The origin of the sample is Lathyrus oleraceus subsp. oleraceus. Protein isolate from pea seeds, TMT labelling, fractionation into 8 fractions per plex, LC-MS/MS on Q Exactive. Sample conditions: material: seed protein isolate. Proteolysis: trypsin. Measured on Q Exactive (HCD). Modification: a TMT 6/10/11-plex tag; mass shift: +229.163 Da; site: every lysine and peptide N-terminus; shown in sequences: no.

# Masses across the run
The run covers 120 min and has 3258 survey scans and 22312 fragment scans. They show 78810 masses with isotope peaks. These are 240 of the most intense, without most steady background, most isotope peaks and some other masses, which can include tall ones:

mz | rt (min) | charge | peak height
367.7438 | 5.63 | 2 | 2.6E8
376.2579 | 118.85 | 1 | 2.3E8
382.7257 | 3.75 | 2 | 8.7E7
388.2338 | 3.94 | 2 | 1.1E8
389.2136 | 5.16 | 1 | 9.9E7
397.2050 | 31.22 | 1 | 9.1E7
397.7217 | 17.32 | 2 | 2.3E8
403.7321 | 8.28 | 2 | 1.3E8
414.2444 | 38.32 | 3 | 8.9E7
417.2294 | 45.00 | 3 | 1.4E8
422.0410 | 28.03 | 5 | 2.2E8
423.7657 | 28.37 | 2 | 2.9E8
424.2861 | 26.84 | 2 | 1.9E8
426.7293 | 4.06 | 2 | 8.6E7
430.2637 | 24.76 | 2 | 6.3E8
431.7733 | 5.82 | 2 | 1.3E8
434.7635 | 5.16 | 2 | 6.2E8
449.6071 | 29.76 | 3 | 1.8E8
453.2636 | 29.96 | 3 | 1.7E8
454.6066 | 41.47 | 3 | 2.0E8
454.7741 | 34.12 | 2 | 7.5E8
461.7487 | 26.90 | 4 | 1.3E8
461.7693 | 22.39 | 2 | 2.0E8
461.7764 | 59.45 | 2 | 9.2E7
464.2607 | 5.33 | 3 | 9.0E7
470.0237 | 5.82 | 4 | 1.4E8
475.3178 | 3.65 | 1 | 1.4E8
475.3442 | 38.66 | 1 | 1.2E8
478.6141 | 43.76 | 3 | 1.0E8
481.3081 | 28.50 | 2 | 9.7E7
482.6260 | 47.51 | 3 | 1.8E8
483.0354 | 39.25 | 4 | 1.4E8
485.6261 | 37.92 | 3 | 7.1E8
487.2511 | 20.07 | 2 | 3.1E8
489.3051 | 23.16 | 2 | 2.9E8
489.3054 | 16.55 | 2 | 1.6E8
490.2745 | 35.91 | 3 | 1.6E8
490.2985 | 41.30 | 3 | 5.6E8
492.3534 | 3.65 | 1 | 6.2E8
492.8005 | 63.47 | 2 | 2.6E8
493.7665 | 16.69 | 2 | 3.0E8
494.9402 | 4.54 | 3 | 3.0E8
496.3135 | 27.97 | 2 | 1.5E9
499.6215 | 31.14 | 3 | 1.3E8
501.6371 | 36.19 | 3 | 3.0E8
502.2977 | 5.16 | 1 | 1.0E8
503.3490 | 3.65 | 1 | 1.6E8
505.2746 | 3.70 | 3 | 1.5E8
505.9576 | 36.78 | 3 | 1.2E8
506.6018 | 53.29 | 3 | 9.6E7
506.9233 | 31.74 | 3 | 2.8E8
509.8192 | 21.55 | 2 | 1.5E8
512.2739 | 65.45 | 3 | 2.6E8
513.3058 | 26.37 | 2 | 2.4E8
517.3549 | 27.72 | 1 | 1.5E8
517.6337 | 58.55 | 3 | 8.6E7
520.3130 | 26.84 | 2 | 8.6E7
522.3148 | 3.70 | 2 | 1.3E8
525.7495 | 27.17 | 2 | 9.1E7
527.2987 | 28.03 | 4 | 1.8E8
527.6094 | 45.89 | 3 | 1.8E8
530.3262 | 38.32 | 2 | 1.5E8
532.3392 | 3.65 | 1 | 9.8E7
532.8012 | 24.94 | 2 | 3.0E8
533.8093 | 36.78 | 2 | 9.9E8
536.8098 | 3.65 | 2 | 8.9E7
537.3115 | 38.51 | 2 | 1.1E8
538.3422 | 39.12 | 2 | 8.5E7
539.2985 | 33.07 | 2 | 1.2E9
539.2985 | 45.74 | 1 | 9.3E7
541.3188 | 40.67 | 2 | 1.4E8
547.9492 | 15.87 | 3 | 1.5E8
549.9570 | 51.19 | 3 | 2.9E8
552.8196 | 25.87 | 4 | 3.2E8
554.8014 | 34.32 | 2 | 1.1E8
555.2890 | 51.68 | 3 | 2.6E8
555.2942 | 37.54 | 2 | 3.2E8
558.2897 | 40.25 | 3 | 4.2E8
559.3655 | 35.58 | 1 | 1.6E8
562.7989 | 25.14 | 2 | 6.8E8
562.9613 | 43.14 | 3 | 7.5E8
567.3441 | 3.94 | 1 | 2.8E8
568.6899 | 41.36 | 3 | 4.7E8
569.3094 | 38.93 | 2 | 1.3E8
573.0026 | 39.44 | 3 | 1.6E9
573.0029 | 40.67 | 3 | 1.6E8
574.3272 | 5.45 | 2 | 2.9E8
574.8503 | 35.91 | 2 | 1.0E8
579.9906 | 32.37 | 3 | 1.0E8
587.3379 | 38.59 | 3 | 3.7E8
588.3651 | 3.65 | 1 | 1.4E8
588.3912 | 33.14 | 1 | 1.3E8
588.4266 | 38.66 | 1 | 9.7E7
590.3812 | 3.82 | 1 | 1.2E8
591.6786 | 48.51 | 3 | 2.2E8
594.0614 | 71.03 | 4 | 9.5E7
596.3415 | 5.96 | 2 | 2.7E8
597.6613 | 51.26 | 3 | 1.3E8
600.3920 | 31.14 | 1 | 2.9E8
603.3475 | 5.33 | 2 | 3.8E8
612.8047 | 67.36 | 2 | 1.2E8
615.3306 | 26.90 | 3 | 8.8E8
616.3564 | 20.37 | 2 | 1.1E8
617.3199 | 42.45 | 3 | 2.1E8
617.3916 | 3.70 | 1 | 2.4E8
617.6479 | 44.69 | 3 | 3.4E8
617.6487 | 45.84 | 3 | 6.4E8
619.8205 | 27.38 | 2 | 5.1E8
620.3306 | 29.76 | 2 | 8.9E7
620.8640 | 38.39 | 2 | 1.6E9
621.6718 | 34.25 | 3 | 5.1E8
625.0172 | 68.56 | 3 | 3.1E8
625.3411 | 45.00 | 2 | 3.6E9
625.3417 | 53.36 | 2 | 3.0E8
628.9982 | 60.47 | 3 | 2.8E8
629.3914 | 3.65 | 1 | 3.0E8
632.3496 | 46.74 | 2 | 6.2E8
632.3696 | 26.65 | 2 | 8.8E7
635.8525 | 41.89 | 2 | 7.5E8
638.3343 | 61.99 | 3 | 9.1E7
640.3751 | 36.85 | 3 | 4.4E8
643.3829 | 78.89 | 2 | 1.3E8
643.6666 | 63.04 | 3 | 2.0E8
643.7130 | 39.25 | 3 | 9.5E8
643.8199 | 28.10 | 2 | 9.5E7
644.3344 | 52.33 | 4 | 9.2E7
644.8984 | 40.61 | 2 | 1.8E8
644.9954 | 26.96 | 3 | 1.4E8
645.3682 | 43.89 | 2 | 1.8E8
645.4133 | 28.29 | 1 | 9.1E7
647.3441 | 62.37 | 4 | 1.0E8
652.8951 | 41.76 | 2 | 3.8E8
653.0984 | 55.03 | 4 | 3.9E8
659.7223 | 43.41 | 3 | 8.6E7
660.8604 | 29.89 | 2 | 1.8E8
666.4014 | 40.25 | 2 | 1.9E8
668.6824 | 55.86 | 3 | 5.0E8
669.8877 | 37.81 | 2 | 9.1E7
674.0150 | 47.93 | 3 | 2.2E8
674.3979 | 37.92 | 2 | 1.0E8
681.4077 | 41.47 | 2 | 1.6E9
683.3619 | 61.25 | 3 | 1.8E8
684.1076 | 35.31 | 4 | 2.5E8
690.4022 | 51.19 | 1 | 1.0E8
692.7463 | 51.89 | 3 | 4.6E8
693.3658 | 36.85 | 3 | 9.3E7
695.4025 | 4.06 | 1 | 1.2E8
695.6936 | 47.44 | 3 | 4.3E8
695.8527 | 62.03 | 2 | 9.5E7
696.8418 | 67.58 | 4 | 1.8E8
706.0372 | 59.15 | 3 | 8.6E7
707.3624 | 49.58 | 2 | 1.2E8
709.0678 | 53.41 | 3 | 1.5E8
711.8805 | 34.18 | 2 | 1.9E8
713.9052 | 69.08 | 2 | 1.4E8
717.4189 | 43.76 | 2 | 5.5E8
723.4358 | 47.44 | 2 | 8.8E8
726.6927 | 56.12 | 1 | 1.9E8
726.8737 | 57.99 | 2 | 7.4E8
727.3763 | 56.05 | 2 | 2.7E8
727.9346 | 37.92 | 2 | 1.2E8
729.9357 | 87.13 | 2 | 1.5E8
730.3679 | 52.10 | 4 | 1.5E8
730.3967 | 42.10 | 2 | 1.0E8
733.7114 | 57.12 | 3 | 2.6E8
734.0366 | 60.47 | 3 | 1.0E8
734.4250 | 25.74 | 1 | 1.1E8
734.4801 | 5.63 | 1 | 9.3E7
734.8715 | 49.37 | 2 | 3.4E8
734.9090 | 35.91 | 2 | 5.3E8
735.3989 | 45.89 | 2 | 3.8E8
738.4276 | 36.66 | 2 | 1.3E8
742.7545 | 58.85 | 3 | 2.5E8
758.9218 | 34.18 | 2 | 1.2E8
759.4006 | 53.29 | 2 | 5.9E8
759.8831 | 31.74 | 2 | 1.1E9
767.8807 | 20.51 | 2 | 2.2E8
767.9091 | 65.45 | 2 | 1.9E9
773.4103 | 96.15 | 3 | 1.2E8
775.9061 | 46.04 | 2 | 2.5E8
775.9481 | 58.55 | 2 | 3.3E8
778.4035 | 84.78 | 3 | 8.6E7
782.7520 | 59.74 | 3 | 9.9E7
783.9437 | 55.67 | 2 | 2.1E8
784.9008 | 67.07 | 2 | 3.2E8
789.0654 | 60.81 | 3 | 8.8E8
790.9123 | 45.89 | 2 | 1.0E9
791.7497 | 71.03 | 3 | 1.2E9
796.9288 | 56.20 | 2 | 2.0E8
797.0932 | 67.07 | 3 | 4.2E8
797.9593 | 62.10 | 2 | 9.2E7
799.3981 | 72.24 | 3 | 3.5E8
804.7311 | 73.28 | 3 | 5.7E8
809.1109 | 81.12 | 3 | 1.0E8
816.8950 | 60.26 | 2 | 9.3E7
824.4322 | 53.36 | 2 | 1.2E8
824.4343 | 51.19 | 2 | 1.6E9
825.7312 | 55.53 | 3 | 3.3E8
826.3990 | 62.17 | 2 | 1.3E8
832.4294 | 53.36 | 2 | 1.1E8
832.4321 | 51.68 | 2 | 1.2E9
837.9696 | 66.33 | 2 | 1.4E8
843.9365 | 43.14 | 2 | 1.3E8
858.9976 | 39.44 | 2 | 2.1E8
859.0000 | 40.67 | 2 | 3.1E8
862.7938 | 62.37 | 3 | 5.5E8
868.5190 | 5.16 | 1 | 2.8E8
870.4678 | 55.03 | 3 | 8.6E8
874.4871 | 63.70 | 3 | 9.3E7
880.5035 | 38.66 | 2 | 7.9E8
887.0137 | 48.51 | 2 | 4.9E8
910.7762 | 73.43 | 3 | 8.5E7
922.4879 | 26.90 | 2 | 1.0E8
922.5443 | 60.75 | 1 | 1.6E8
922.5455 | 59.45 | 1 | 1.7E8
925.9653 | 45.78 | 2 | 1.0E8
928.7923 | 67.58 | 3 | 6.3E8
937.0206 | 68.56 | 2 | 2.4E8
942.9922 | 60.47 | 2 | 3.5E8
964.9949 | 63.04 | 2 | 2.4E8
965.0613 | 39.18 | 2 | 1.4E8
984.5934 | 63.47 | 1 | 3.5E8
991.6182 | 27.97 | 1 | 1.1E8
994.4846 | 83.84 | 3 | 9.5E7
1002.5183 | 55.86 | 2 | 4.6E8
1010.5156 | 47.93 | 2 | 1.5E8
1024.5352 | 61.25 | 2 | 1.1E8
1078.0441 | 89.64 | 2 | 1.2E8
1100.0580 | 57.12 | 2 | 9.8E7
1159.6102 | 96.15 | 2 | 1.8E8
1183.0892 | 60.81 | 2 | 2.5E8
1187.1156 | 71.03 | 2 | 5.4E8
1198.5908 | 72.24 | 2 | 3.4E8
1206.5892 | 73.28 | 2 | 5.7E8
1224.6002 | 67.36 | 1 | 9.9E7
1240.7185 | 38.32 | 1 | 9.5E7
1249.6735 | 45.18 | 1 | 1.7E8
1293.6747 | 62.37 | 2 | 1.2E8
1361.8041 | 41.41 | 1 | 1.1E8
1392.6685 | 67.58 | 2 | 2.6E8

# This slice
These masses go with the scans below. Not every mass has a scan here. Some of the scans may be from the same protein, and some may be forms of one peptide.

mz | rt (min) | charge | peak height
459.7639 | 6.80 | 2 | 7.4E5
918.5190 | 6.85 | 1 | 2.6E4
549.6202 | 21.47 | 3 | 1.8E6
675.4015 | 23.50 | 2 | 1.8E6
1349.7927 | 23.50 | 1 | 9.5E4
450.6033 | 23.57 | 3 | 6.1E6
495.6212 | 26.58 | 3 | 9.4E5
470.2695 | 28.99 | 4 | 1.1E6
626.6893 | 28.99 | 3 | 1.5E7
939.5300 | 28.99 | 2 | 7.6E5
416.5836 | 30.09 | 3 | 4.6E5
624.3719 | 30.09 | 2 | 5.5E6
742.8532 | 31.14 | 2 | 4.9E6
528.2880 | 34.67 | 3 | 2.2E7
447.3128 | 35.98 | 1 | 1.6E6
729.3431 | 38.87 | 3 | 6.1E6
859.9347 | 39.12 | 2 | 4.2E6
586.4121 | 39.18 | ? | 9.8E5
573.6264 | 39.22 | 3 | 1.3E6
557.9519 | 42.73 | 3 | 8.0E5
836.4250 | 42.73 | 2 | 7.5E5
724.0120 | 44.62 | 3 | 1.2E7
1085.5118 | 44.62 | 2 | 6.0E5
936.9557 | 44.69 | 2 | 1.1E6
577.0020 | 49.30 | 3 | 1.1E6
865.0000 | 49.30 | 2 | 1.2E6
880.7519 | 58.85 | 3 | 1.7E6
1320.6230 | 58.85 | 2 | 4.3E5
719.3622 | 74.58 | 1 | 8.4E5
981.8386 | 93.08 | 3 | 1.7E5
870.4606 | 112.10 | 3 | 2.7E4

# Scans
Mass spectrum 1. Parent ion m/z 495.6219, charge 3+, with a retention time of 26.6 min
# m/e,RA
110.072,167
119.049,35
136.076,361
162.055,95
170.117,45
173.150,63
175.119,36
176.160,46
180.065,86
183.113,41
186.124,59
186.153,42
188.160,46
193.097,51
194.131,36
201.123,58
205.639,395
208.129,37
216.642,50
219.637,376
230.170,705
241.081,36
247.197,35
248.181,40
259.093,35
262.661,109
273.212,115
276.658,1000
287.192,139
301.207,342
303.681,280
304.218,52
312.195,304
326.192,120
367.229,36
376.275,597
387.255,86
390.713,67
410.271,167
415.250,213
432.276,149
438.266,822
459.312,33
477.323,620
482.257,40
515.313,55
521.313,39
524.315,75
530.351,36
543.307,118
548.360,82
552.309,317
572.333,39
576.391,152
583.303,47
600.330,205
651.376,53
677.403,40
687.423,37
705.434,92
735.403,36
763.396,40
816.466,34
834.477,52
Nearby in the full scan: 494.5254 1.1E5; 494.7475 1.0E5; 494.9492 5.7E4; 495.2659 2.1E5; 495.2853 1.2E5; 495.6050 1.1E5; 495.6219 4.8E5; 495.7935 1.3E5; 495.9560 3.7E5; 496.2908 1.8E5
Fragment matches: y1 +K at 376.28; y2 +T at 477.32; y3 +V at 576.39; y4 +E at 705.43; y5 +E at 834.48; b1 +A at 301.21; b2 +H at 438.27; b2++ at 219.64; b3 +N at 552.31; b3++ at 276.66; b4 +V at 651.38; b4++ at 326.19; b5++ +E at 390.71; y2-H2O at 459.31; y4-H2O at 687.42; y5-H2O at 816.47; b5-NH3 at 763.40; a1 at 273.21; a2 at 410.27; a3 at 524.32; int(VT-H2O) at 183.11; int(VT) at 201.12; int(EE-H2O) at 241.08; int(EE) at 259.09; imm. H at 110.07; intact tag at 230.17
Assignment: AHNVEEVTK
Estimated confidence: very high, 99%
Not ruled out: -

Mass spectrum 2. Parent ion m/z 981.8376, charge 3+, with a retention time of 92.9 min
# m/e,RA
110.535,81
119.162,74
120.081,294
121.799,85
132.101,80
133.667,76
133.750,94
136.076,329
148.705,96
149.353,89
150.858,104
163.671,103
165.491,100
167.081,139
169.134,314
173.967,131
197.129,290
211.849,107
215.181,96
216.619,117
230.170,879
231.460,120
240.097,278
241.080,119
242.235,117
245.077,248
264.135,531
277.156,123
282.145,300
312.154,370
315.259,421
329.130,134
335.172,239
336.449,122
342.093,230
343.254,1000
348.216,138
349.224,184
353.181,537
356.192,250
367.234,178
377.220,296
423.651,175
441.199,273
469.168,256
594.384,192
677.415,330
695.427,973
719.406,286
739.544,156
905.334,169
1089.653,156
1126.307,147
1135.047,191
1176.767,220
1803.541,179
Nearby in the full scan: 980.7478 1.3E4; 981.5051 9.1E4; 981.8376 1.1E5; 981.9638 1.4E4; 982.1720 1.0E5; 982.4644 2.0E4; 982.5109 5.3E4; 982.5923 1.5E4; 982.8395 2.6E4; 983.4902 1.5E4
Fragment matches: y1 +L at 132.10; b1 +I at 343.25; b4 +PPG at 594.38; b5 +T at 695.43; b9 at 1089.65; b5-H2O at 677.42; a1 at 315.26; int(PPS-H2O) at 264.14; int(PPS) at 282.15; int(PVD) at 312.15; int(PPGT) at 353.18; int(PVDE) at 441.20; imm. F at 120.08; imm. Y at 136.08; intact tag at 230.17
Assignment: IPPGTPPSLPVDEGSFYIQQDDEVL picked at isotope +1
Estimated confidence: low, 60%
Not ruled out: -

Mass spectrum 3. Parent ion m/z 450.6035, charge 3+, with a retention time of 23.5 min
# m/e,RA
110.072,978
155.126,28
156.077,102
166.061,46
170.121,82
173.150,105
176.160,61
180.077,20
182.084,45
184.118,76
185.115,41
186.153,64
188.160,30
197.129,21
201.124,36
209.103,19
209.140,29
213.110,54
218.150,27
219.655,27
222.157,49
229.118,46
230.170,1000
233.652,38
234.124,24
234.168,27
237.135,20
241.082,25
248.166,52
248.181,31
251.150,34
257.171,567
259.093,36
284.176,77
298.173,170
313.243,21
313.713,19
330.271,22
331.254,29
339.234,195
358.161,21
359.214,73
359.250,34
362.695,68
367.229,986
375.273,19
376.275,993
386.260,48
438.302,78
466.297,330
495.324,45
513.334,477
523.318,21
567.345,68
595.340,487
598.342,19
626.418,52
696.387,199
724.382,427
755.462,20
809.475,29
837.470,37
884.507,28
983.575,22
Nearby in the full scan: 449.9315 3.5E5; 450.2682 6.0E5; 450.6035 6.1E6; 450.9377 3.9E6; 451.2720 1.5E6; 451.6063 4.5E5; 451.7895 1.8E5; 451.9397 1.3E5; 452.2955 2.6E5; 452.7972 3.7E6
Fragment matches: y1 +K at 376.28; y2 +H at 513.33; y2++ at 257.17; y3 +I at 626.42; y3++ at 313.71; y4 +E at 755.46; y5 +E at 884.51; y6 +V at 983.58; b1 +H at 367.23; b1++ at 184.12; b2 +V at 466.30; b2++ at 233.65; b3 +E at 595.34; b3++ at 298.17; b4 +E at 724.38; b4++ at 362.70; b5 +I at 837.47; y1-NH3 at 359.25; y2-H2O at 495.32; a1 at 339.23; a2 at 438.30; a3 at 567.35; a4 at 696.39; a5 at 809.48; int(VE-CO) at 201.12; int(VE) at 229.12; int(EE-H2O) at 241.08; int(IH) at 251.15; int(EE) at 259.09; int(VEE) at 358.16; imm. H at 110.07; intact tag at 230.17
Assignment: HVEEIHK
Estimated confidence: very high, 99%
Not ruled out: -

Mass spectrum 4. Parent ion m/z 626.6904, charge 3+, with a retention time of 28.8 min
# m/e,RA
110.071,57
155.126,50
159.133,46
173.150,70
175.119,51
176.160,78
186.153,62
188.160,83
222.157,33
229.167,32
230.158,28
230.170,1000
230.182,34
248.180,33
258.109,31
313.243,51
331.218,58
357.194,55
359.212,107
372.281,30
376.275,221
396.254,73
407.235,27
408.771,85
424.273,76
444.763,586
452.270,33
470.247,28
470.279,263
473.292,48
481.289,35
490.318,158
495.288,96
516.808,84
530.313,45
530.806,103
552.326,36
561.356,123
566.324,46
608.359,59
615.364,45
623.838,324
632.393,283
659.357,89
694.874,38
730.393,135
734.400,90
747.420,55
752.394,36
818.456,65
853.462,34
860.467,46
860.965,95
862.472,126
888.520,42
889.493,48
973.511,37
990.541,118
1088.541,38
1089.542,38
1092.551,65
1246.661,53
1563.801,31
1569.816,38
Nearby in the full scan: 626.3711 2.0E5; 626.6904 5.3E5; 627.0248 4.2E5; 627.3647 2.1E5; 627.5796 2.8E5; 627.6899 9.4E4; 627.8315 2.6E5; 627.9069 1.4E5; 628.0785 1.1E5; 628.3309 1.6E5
Fragment matches: y1 +K at 376.28; y2 +N at 490.32; y3 +A at 561.36; y4 +A at 632.39; y5 +D at 747.42; y6 +A at 818.46; y7 +A at 889.49; y8 +T at 990.54; b1 +E at 359.21; b4 +GKD at 888.52; b4++ at 444.76; b5++ +T at 495.29; b6++ +A at 530.81; b7++ +A at 566.32; b8 +D at 1246.66; b8++ at 623.84; b9++ +A at 659.36; b10++ +A at 694.87; y2-NH3 at 473.29; y4-NH3 at 615.36; y5-NH3 at 730.39; y8-NH3 at 973.51; y9-NH3 at 1088.54; a1 at 331.22; int(AAD) at 258.11; int(GKD) at 530.31; intact tag at 230.17; y9-NH3 M+1 at 1089.54
Assignment: EGKDTAADAANK
Estimated confidence: very high, 99%
Not ruled out: -

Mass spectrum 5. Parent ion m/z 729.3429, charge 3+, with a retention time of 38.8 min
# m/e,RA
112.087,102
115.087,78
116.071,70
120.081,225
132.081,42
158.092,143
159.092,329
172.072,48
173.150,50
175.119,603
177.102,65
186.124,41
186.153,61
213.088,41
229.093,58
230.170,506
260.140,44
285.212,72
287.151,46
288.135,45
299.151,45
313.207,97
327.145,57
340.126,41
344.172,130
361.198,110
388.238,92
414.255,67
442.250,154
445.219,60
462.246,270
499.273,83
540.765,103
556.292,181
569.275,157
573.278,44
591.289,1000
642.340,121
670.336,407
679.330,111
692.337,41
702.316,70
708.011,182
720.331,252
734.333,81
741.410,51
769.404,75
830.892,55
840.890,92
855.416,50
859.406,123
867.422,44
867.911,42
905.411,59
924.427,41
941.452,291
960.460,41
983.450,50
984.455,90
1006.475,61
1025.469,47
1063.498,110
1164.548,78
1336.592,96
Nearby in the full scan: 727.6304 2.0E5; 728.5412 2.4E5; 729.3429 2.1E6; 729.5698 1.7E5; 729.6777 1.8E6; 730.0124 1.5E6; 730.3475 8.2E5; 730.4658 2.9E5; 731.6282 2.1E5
Fragment matches: y1 +R at 175.12; y2 +W at 361.20; y3 +T at 462.25; y4 +E at 591.29; y5 +E at 720.33; y8++ +GFR at 540.77; y15++ at 840.89; y16++ +E at 905.41; b5 at 734.33; y1-NH3 at 158.09; y2-NH3 at 344.17; y3-NH3 at 445.22; y4-H2O at 573.28; y5-H2O at 702.32; y6-NH3 at 859.41; y7-NH3 at 1006.48; y8-NH3 at 1063.50; y9-NH3 at 1164.55; y11-NH3 at 1336.59; b2-CH4SO at 442.25; b3-CH4SO at 499.27; b4-CH4SO at 556.29; b5-CH4SO at 670.34; b6-CH4SO at 769.40; b8-CH4SO at 941.45; p-CH4SO+++ at 708.01; int(GN) at 172.07; int(GGN) at 229.09; int(TW-CO) at 260.14; int(TW) at 288.14; imm. R-NH3 at 112.09; imm. F at 120.08; imm. W at 159.09; intact tag at 230.17
Assignment: M[+15.9949]EGGNVGDTGFREETWR
Estimated confidence: very high, 99%
Not ruled out: -

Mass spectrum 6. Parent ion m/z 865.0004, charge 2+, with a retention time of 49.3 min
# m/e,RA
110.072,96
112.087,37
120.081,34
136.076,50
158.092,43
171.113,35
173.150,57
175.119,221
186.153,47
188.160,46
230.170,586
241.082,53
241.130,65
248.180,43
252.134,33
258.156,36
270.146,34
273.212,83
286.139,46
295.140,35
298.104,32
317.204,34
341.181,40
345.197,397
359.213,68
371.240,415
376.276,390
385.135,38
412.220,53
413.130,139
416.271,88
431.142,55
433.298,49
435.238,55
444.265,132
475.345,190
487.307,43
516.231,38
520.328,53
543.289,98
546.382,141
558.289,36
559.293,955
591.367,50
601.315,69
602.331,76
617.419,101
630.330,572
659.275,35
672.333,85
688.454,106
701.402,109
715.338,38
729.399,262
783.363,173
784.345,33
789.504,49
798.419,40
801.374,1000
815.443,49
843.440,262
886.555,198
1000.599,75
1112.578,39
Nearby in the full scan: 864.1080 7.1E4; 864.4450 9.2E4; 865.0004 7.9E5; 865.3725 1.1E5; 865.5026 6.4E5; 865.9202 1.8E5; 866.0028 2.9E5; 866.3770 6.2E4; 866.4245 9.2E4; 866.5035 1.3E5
Fragment matches: y1 +K at 376.28; y2 +V at 475.35; y3 +A at 546.38; y4 +A at 617.42; y5 +A at 688.45; y6 +T at 789.50; y7 +P at 886.56; y8 +N at 1000.60; b1 +D at 345.20; b2 +V at 444.27; b3 +D at 559.29; b4 +A at 630.33; b5 +V at 729.40; b6 +N at 843.44; b9 +PTA at 1112.58; a1 at 317.20; a2 at 416.27; a4 at 602.33; a5 at 701.40; a6 at 815.44; int(AV) at 171.11; int(PTA-H2O) at 252.13; int(PTA) at 270.15; int(VDA) at 286.14; int(PTAA) at 341.18; int(VNPT) at 412.22; intact tag at 230.17
Assignment: DVDAVNPTAAAVK
Estimated confidence: very high, 99%
Not ruled out: -

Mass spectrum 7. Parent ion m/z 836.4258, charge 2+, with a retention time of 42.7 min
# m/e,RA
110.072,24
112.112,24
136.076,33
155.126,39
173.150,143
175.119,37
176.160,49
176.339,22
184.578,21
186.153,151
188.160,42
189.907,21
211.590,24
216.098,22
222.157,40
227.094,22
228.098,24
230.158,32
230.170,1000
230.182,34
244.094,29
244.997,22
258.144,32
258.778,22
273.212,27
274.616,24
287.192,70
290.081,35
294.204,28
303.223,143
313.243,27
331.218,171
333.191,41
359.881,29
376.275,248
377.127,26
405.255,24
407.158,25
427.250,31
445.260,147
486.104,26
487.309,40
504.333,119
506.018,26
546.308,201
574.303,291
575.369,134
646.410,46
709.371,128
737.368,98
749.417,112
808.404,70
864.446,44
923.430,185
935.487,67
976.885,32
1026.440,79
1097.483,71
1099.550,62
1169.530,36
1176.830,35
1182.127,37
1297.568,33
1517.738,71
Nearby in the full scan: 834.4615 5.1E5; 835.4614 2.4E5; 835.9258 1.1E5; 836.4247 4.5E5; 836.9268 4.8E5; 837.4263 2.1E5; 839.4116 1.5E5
Fragment matches: y1 +K at 376.28; y2 +Q at 504.33; y3 +A at 575.37; y4 +A at 646.41; y5 +C at 749.42; y6 +D at 864.45; y7 +A at 935.49; b1 +T at 331.22; b2 +N at 445.26; b3 +E at 574.30; b4 +Y at 737.37; b5 +A at 808.40; b6 +D at 923.43; b7 +C at 1026.44; b8 +A at 1097.48; y2-NH3 at 487.31; b2-H2O at 427.25; a1 at 303.22; a3 at 546.31; a4 at 709.37; int(NE-CO) at 216.10; int(NE) at 244.09; int(ADC) at 290.08; int(NEY) at 407.16; imm. Y at 136.08; intact tag at 230.17
Assignment: TNEYADCAAQK
Estimated confidence: very high, 99%
Not ruled out: -

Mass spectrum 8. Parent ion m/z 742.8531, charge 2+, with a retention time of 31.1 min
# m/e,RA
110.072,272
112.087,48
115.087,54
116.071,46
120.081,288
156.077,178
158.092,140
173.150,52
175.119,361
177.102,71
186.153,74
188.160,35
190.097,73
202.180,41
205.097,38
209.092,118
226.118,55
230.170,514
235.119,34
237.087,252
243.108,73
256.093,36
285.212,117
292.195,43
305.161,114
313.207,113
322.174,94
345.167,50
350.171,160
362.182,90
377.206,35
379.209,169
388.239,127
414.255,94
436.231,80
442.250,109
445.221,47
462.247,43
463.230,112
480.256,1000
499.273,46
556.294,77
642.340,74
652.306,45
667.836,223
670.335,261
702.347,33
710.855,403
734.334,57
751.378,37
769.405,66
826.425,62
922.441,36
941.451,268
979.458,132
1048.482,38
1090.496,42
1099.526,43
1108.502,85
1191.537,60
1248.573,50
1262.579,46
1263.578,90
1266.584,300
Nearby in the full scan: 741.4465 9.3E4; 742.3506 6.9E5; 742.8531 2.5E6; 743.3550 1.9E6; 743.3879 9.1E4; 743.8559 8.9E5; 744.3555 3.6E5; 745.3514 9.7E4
Fragment matches: y1 +R at 175.12; y3 +GF at 379.21; y4 +T at 480.26; y6 +GD at 652.31; y7 +V at 751.38; y9 +GN at 922.44; y10 +G at 979.46; y11 +E at 1108.50; b1 +M[+15.9949] at 377.21; b5 at 734.33; y1-NH3 at 158.09; y2-NH3 at 305.16; y3-NH3 at 362.18; y4-H2O at 462.25; y4-NH3 at 463.23; y11-H2O at 1090.50; b2-CH4SO at 442.25; b3-CH4SO at 499.27; b4-CH4SO at 556.29; b5-CH4SO at 670.34; b6-CH4SO at 769.41; b7-CH4SO at 826.43; b8-CH4SO at 941.45; b10-CH4SO at 1099.53; p-CH4SO++ at 710.86; imm. R-NH3 at 112.09; imm. F at 120.08; intact tag at 230.17
Assignment: M[+15.9949]EGGNVGDTGFR
Estimated confidence: very high, 99%
Not ruled out: -

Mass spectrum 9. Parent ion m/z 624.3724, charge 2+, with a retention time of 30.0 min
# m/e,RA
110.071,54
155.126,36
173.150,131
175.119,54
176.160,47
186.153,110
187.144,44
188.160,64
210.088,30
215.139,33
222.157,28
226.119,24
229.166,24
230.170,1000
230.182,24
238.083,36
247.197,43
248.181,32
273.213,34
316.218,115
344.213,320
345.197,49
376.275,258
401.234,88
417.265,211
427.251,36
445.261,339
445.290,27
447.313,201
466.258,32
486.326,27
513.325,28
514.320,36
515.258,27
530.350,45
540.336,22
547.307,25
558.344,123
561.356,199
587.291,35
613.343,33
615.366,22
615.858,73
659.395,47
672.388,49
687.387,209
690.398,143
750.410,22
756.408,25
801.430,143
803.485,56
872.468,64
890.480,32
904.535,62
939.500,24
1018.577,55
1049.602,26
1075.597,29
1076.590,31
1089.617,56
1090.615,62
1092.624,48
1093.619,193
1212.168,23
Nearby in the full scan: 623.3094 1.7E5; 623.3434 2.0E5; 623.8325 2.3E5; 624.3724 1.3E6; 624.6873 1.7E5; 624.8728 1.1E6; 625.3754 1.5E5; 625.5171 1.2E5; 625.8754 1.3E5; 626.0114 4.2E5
Fragment matches: y1 +K at 376.28; y2 +A at 447.31; y3 +N at 561.36; y4 +E at 690.40; y5 +L at 803.49; y6 +T at 904.54; b1 +N at 344.21; b2 +T at 445.26; b3 +L at 558.34; b4 +E at 687.39; b5 +N at 801.43; b6 +A at 872.47; y4-H2O at 672.39; b2-H2O at 427.25; b3-H2O at 540.34; a1 at 316.22; a2 at 417.27; a3 at 530.35; a4 at 659.40; p-H2O++ at 615.37; p-NH3++ at 615.86; int(TL-CO) at 187.14; int(TL) at 215.14; intact tag at 230.17
Assignment: NTLENAK
Estimated confidence: very high, 99%
Not ruled out: -

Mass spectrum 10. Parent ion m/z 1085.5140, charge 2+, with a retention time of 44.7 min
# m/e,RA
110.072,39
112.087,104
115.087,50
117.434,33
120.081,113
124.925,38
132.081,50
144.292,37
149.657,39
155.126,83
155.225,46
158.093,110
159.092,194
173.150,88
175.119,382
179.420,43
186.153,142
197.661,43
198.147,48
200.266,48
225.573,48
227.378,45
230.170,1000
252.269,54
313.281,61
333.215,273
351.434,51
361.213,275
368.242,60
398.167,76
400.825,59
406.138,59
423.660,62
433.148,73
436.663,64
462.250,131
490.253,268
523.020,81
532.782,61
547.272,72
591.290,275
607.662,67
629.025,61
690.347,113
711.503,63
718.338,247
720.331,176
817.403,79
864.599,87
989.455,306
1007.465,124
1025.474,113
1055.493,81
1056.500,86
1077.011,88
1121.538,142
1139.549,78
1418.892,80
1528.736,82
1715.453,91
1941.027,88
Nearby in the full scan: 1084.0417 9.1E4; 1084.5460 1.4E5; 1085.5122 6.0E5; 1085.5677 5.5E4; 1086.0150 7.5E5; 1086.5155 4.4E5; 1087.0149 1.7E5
Against scan 5, this peptide measures about 15.99 Da lighter. Recurring here: that scan's y1, y3, y4 and y5. Shifted by that mass: that scan's b5 to 718.34.
Fragment matches: y1 +R at 175.12; y3 +TW at 462.25; y4 +E at 591.29; y5 +E at 720.33; b1 +M at 361.21; b2 +E at 490.25; b3 +G at 547.27; b5 +GN at 718.34; b6 +V at 817.40; b8 +GD at 989.46; y1-NH3 at 158.09; a1 at 333.22; a5 at 690.35; p-NH3++ at 1077.01; imm. R-NH3 at 112.09; imm. F at 120.08; imm. W at 159.09; intact tag at 230.17
Assignment: MEGGNVGDTGFREETWR
Estimated confidence: very high, 99%
Not ruled out: -

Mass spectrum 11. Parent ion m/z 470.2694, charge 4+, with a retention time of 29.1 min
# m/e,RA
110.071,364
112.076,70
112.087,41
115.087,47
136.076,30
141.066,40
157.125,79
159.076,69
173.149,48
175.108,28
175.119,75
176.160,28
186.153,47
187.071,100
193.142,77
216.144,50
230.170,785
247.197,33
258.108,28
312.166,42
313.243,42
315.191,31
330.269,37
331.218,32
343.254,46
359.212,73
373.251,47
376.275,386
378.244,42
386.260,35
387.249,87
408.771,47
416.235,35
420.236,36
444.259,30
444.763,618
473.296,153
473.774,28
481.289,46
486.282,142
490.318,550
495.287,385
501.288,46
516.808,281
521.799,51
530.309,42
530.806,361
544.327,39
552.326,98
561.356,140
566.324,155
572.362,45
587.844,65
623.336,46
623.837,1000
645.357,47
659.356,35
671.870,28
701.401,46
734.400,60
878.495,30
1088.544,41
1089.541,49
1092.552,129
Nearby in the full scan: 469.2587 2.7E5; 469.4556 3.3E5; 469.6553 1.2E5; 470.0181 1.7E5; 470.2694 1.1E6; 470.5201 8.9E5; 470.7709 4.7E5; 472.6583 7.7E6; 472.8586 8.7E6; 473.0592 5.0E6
Same neutral mass as scan 4, in a different charge state and at about the same time. The peaks in common include scan 4's b5++, b6++, b7++, b8++, b9++, y1, y2 and y3.
Fragment matches: y1 +K at 376.28; y2 +N at 490.32; y3 +A at 561.36; b1 +E at 359.21; b2 +G at 416.24; b3++ +K at 387.25; b4++ +D at 444.76; b5++ +T at 495.29; b6++ +A at 530.81; b7++ +A at 566.32; b8++ +D at 623.84; b9++ +A at 659.36; y2-NH3 at 473.30; y3-NH3 at 544.33; y9-NH3 at 1088.54; b3-H2O++ at 378.24; b5-H2O++ at 486.28; b6-H2O++ at 521.80; a1 at 331.22; int(AD-CO) at 159.08; int(AD) at 187.07; int(AAD) at 258.11; int(GKD) at 530.31; intact tag at 230.17; y9-NH3 M+1 at 1089.54
Assignment: EGKDTAADAANK
Estimated confidence: very high, 99%
Not ruled out: -

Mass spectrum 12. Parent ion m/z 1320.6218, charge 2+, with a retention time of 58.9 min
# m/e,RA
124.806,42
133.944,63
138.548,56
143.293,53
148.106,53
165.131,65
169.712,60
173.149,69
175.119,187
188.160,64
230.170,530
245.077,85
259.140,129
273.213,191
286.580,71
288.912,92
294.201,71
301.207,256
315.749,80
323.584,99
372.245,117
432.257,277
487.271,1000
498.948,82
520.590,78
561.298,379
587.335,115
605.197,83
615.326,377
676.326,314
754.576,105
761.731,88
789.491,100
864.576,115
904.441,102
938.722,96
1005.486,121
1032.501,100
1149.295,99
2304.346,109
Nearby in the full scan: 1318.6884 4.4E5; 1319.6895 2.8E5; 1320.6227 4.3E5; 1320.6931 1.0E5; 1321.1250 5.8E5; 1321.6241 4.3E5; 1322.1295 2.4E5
Fragment matches: y1 +R at 175.12; y4 +GVT at 432.26; y5 +E at 561.30; y6 +D at 676.33; b1 +A at 301.21; b2 +A at 372.25; b3 +D at 487.27; b4 +Q at 615.33; b7 +MTG at 904.44; b8 +Q at 1032.50; y2-NH3 at 259.14; a1 at 273.21; a4 at 587.34; int(DE) at 245.08; intact tag at 230.17
Assignment: AADQMTGQTFNDVGALDDEGVTR
Estimated confidence: high, 90%
Not ruled out: -

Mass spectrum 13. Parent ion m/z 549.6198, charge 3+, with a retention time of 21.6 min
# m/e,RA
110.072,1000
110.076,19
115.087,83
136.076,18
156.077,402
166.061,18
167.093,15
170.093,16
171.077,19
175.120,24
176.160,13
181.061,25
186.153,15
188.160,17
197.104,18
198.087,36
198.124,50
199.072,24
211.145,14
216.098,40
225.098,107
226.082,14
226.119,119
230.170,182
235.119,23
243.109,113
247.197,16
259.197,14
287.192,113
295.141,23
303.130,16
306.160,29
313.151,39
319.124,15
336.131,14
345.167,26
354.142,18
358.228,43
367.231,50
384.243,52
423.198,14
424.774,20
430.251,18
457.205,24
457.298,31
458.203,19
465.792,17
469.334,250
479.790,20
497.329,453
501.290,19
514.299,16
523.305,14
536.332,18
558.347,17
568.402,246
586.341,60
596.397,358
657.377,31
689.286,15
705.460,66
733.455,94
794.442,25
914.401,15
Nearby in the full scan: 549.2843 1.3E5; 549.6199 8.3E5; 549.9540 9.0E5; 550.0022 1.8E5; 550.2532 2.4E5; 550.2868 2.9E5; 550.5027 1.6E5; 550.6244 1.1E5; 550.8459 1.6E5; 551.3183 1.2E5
Fragment matches: -
Assignment: not identified

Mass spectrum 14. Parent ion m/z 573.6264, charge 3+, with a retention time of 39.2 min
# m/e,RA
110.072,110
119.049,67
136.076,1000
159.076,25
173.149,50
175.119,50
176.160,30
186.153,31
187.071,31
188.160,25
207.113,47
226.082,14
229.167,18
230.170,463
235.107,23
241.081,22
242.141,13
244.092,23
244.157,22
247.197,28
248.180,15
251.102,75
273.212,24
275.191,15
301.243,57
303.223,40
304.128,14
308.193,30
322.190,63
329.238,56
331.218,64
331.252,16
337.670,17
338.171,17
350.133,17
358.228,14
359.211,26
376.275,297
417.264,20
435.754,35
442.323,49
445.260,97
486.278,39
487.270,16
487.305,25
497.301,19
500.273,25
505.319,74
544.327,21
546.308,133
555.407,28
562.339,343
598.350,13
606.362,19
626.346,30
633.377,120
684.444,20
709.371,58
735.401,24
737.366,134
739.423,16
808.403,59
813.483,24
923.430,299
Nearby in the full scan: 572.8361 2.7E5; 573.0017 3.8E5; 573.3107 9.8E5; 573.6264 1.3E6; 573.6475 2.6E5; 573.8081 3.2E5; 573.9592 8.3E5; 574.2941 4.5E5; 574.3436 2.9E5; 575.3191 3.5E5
Fragment matches: y1 +K at 376.28; y2 +E at 505.32; y3 +G at 562.34; y4 +A at 633.38; b1 +T at 331.22; b2 +N at 445.26; b4 +EY at 737.37; b5 +A at 808.40; b6 +D at 923.43; y2-H2O at 487.31; y2-H2O++ at 244.16; y3-H2O at 544.33; a1 at 303.22; a2 at 417.26; a3 at 546.31; a4 at 709.37; int(AD-CO) at 159.08; int(AD) at 187.07; int(YA-CO) at 207.11; int(NE-H2O) at 226.08; int(YA) at 235.11; int(NE) at 244.09; int(YAD) at 350.13; imm. Y at 136.08; intact tag at 230.17
Assignment: TNEYADYAGEK
Estimated confidence: very high, 99%
Not ruled out: -

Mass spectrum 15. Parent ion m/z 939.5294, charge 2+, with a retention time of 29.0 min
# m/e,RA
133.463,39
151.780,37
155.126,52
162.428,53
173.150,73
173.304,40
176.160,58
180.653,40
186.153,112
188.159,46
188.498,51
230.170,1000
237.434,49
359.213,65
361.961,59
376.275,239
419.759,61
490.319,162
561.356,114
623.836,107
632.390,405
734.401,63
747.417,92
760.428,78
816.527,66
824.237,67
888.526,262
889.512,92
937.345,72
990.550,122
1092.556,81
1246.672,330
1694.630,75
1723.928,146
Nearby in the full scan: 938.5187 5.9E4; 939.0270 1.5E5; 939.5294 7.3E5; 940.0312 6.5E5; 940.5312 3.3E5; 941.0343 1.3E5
The same neutral mass as scan 11, in a different charge state and at about the same time. Shared peaks include that scan's b1, b8++, y1, y2 and y3.
Fragment matches: y1 +K at 376.28; y2 +N at 490.32; y3 +A at 561.36; y4 +A at 632.39; y5 +D at 747.42; y8 +TAA at 990.55; y11++ +GKD at 760.43; b1 +E at 359.21; b4 +GKD at 888.53; b8 at 1246.67; b8++ at 623.84; intact tag at 230.17
Assignment: EGKDTAADAANK
Estimated confidence: very high, 99%
Not ruled out: -

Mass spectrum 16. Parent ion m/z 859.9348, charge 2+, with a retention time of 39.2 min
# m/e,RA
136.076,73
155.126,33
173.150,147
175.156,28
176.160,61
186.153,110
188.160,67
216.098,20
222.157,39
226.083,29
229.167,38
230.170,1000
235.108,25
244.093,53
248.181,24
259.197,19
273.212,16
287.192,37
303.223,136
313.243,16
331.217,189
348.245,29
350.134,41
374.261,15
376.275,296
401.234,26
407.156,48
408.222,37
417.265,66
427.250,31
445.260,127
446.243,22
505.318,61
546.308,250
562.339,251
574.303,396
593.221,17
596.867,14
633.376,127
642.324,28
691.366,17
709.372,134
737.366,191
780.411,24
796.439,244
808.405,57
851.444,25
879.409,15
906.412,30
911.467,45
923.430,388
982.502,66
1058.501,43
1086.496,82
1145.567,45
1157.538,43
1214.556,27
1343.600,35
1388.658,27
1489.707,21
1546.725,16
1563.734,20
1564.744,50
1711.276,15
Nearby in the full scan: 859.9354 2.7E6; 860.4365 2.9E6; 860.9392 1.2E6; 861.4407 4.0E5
Same neutral mass as scan 14, in a different charge state and at about the same time. Recurring here: scan 14's b2, b4, b5, b6, y1, y2, y3 and y4.
Fragment matches: y1 +K at 376.28; y2 +E at 505.32; y3 +G at 562.34; y4 +A at 633.38; y5 +Y at 796.44; y6 +D at 911.47; y7 +A at 982.50; y8 +Y at 1145.57; y10 +NE at 1388.66; b1 +T at 331.22; b2 +N at 445.26; b3 +E at 574.30; b4 +Y at 737.37; b5 +A at 808.41; b6 +D at 923.43; b7 +Y at 1086.50; b8 +A at 1157.54; b9 +G at 1214.56; b10 +E at 1343.60; b2-H2O at 427.25; b6-NH3 at 906.41; a1 at 303.22; a2 at 417.27; a3 at 546.31; a4 at 709.37; a5 at 780.41; a7 at 1058.50; int(NE-CO) at 216.10; int(NE-H2O) at 226.08; int(YA) at 235.11; int(NE) at 244.09; int(YAD) at 350.13; int(NEY) at 407.16; imm. Y at 136.08; intact tag at 230.17
Assignment: TNEYADYAGEK
Estimated confidence: very high, 99%
Not ruled out: -

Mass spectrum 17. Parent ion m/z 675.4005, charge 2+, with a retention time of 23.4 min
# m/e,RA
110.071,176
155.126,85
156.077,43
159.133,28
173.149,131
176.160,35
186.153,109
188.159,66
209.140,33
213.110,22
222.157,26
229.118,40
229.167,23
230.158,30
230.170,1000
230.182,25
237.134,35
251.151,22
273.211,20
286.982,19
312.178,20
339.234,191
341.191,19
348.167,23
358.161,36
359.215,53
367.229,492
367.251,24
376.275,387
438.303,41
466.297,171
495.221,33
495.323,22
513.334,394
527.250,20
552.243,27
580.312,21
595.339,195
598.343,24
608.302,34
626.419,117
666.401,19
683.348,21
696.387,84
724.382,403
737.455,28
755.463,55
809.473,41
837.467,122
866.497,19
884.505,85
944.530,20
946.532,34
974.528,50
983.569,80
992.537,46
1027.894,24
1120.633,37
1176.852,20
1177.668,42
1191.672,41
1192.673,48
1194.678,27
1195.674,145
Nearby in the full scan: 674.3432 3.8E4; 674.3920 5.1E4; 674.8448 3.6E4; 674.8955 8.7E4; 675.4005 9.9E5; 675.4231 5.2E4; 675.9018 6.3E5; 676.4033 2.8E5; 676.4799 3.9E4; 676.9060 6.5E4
The same neutral mass as scan 3, in a different charge state and at about the same time. Shared peaks include that scan's b4, b5, y1, y2, y3, y4, y5 and y6.
Fragment matches: y1 +K at 376.28; y2 +H at 513.33; y3 +I at 626.42; y4 +E at 755.46; y5 +E at 884.51; y6 +V at 983.57; b1 +H at 367.23; b2 +V at 466.30; b3 +E at 595.34; b4 +E at 724.38; b5 +I at 837.47; b6 +H at 974.53; y2-H2O at 495.32; y4-H2O at 737.46; y5-H2O at 866.50; a1 at 339.23; a2 at 438.30; a4 at 696.39; a5 at 809.47; a6 at 946.53; p-H2O++ at 666.40; int(VE) at 229.12; int(IH) at 251.15; int(VEE) at 358.16; imm. H at 110.07; intact tag at 230.17
Assignment: HVEEIHK
Estimated confidence: very high, 99%
Not ruled out: -

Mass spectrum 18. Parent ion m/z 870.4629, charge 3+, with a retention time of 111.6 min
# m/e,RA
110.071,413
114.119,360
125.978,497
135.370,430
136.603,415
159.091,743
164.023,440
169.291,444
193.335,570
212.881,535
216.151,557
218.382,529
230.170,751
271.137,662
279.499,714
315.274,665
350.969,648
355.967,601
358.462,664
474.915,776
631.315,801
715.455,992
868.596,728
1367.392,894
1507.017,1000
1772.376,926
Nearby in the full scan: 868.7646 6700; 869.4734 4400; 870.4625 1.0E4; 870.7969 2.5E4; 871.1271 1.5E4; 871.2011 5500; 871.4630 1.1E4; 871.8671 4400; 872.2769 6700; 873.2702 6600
Fragment matches: -
Assignment: unassigned

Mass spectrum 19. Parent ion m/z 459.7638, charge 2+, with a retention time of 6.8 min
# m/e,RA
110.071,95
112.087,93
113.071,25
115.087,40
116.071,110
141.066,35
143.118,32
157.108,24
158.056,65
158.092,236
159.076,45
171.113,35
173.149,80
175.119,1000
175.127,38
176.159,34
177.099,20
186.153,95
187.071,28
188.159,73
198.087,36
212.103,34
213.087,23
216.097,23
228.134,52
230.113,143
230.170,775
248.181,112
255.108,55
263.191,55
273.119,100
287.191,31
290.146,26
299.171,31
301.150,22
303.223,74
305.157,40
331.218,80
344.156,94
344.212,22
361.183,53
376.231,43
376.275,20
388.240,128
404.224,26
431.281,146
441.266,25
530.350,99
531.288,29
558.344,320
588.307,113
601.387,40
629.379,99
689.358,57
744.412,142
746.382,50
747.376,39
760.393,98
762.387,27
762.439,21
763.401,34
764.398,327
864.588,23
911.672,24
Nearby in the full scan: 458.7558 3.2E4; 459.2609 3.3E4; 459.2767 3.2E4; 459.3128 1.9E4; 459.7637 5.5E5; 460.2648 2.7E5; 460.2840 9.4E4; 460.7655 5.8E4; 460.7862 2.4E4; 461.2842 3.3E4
Fragment matches: y1 +R at 175.12; y2 +D at 290.15; y3 +A at 361.18; y5 +AV at 531.29; y6 +G at 588.31; b1 +T at 331.22; b2 +G at 388.24; b4 +AV at 558.34; b5 +A at 629.38; b6 +D at 744.41; y1-H2O at 157.11; y1-NH3 at 158.09; y2-NH3 at 273.12; y3-NH3 at 344.16; b3-H2O at 441.27; a1 at 303.22; a3 at 431.28; a4 at 530.35; a5 at 601.39; int(AV-CO) at 143.12; int(AD-CO) at 159.08; int(AV) at 171.11; int(AD) at 187.07; int(GAV) at 228.13; int(GAVA) at 299.17; imm. R-NH3 at 112.09; intact tag at 230.17
Assignment: TGAVADR
Estimated confidence: high, 95%
Not ruled out: -

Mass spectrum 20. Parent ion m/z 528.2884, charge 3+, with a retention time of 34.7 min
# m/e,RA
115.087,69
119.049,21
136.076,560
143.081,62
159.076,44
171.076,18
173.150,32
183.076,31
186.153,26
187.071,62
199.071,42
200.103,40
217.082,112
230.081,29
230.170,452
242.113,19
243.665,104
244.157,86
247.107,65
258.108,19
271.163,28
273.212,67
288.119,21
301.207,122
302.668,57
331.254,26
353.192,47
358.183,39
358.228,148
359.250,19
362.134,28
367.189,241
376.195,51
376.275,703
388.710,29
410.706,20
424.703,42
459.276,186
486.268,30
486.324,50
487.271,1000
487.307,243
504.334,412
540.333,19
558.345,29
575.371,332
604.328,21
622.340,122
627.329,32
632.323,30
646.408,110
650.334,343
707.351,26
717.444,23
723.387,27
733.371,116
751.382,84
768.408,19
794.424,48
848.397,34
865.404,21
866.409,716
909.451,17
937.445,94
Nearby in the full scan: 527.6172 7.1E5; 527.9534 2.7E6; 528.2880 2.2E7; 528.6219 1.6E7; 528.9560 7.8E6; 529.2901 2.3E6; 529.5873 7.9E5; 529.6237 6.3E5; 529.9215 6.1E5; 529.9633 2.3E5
Fragment matches: y1 +K at 376.28; y2 +Q at 504.33; y3 +A at 575.37; y4 +A at 646.41; y5 +A at 717.44; b1 +A at 301.21; b2 +G at 358.23; b3 +E at 487.27; b4 +Y at 650.33; b5 +T at 751.38; b6 +D at 866.41; b7 +A at 937.45; y1-NH3 at 359.25; y2-H2O at 486.32; y2-NH3 at 487.31; y2-NH3++ at 244.16; y3-NH3 at 558.35; b4-H2O at 632.32; b5-H2O at 733.37; b6-H2O at 848.40; a1 at 273.21; a3 at 459.28; a4 at 622.34; a5 at 723.39; a7 at 909.45; int(AA-CO) at 115.09; int(AA) at 143.08; int(GE-CO) at 159.08; int(GE) at 187.07; int(TD-H2O) at 199.07; int(AQ) at 200.10; int(TD) at 217.08; int(DAA) at 258.11; int(TDA) at 288.12; imm. Y at 136.08; intact tag at 230.17
Assignment: AGEYTDAAAQK
Estimated confidence: very high, 99%
Not ruled out: -

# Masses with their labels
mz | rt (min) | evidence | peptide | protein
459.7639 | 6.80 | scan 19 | TGAVADR | Late embryogenesis abundant protein ECP63-like domain-containing protein (A0A9D5A5D8)
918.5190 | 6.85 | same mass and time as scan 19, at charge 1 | TGAVADR | Late embryogenesis abundant protein ECP63-like domain-containing protein (A0A9D5A5D8)
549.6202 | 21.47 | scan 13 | unknown | -
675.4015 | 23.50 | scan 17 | HVEEIHK | Late embryogenesis abundant protein ECP63-like domain-containing protein (A0A9D5A5D8)
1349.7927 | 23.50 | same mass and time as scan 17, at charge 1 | HVEEIHK | Late embryogenesis abundant protein ECP63-like domain-containing protein (A0A9D5A5D8)
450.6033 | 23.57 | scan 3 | HVEEIHK | Late embryogenesis abundant protein ECP63-like domain-containing protein (A0A9D5A5D8)
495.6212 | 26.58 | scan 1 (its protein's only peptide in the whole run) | AHNVEEVTK | Phytocyanin domain-containing protein (A0A9D5ARE5) (rests on one peptide)
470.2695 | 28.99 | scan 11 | EGKDTAADAANK | Late embryogenesis abundant protein ECP63-like domain-containing protein (A0A9D5A5D8)
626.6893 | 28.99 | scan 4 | EGKDTAADAANK | Late embryogenesis abundant protein ECP63-like domain-containing protein (A0A9D5A5D8)
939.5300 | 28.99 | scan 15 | EGKDTAADAANK | Late embryogenesis abundant protein ECP63-like domain-containing protein (A0A9D5A5D8)
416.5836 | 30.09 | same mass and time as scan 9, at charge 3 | NTLENAK | Late embryogenesis abundant protein ECP63-like domain-containing protein (A0A9D5A5D8)
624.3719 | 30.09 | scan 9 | NTLENAK | Late embryogenesis abundant protein ECP63-like domain-containing protein (A0A9D5A5D8)
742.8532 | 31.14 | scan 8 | M[+15.9949]EGGNVGDTGFR | Late embryogenesis abundant protein ECP63-like domain-containing protein (A0A9D5A5D8)
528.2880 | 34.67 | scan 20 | AGEYTDAAAQK | Late embryogenesis abundant protein ECP63-like domain-containing protein (A0A9D5A5D8)
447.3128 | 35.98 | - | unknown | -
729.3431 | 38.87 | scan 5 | M[+15.9949]EGGNVGDTGFREETWR | Late embryogenesis abundant protein ECP63-like domain-containing protein (A0A9D5A5D8)
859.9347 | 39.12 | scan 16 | TNEYADYAGEK | Late embryogenesis abundant protein ECP63-like domain-containing protein (A0A9D5A5D8)
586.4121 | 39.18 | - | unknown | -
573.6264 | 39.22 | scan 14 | TNEYADYAGEK | Late embryogenesis abundant protein ECP63-like domain-containing protein (A0A9D5A5D8)
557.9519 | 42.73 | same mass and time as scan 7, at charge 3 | TNEYADCAAQK | Late embryogenesis abundant protein ECP63-like domain-containing protein (A0A9D5A5D8)
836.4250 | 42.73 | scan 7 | TNEYADCAAQK | Late embryogenesis abundant protein ECP63-like domain-containing protein (A0A9D5A5D8)
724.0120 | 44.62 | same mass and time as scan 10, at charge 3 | MEGGNVGDTGFREETWR | Late embryogenesis abundant protein ECP63-like domain-containing protein (A0A9D5A5D8)
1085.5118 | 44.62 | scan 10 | MEGGNVGDTGFREETWR | Late embryogenesis abundant protein ECP63-like domain-containing protein (A0A9D5A5D8)
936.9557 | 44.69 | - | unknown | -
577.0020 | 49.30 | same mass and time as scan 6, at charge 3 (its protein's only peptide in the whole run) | DVDAVNPTAAAVK | Membrane steroid-binding protein 1 (A0A9D4WCW2) (rests on one peptide)
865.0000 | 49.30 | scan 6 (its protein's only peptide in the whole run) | DVDAVNPTAAAVK | Membrane steroid-binding protein 1 (A0A9D4WCW2) (rests on one peptide)
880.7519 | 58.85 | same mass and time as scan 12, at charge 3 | AADQMTGQTFNDVGALDDEGVTR | Late embryogenesis abundant protein ECP63-like domain-containing protein (A0A9D5A5D8)
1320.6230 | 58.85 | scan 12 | AADQMTGQTFNDVGALDDEGVTR | Late embryogenesis abundant protein ECP63-like domain-containing protein (A0A9D5A5D8)
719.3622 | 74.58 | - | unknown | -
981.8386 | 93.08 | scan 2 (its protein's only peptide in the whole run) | IPPGTPPSLPVDEGSFYIQQDDEVL picked at isotope +1 (uncertain) | TBC1 domain family member 15 (A0A9D5AL51), if the peptide is right (rests on one peptide)
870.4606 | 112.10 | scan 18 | unknown | -

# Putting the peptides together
- Scans 3, 4, 5, 7, 8, 9, 10, 11, 12, 14, 15, 16, 17, 19 and 20: 10 peptides of Late embryogenesis abundant protein ECP63-like domain-containing protein (KIW84_062107, A0A9D5A5D8). These scans cover residues 8-14, 46-52, 113-123, 157-167, 179-189, 232-243, 303-319, 333-339 and 342-364 of its 373 residues.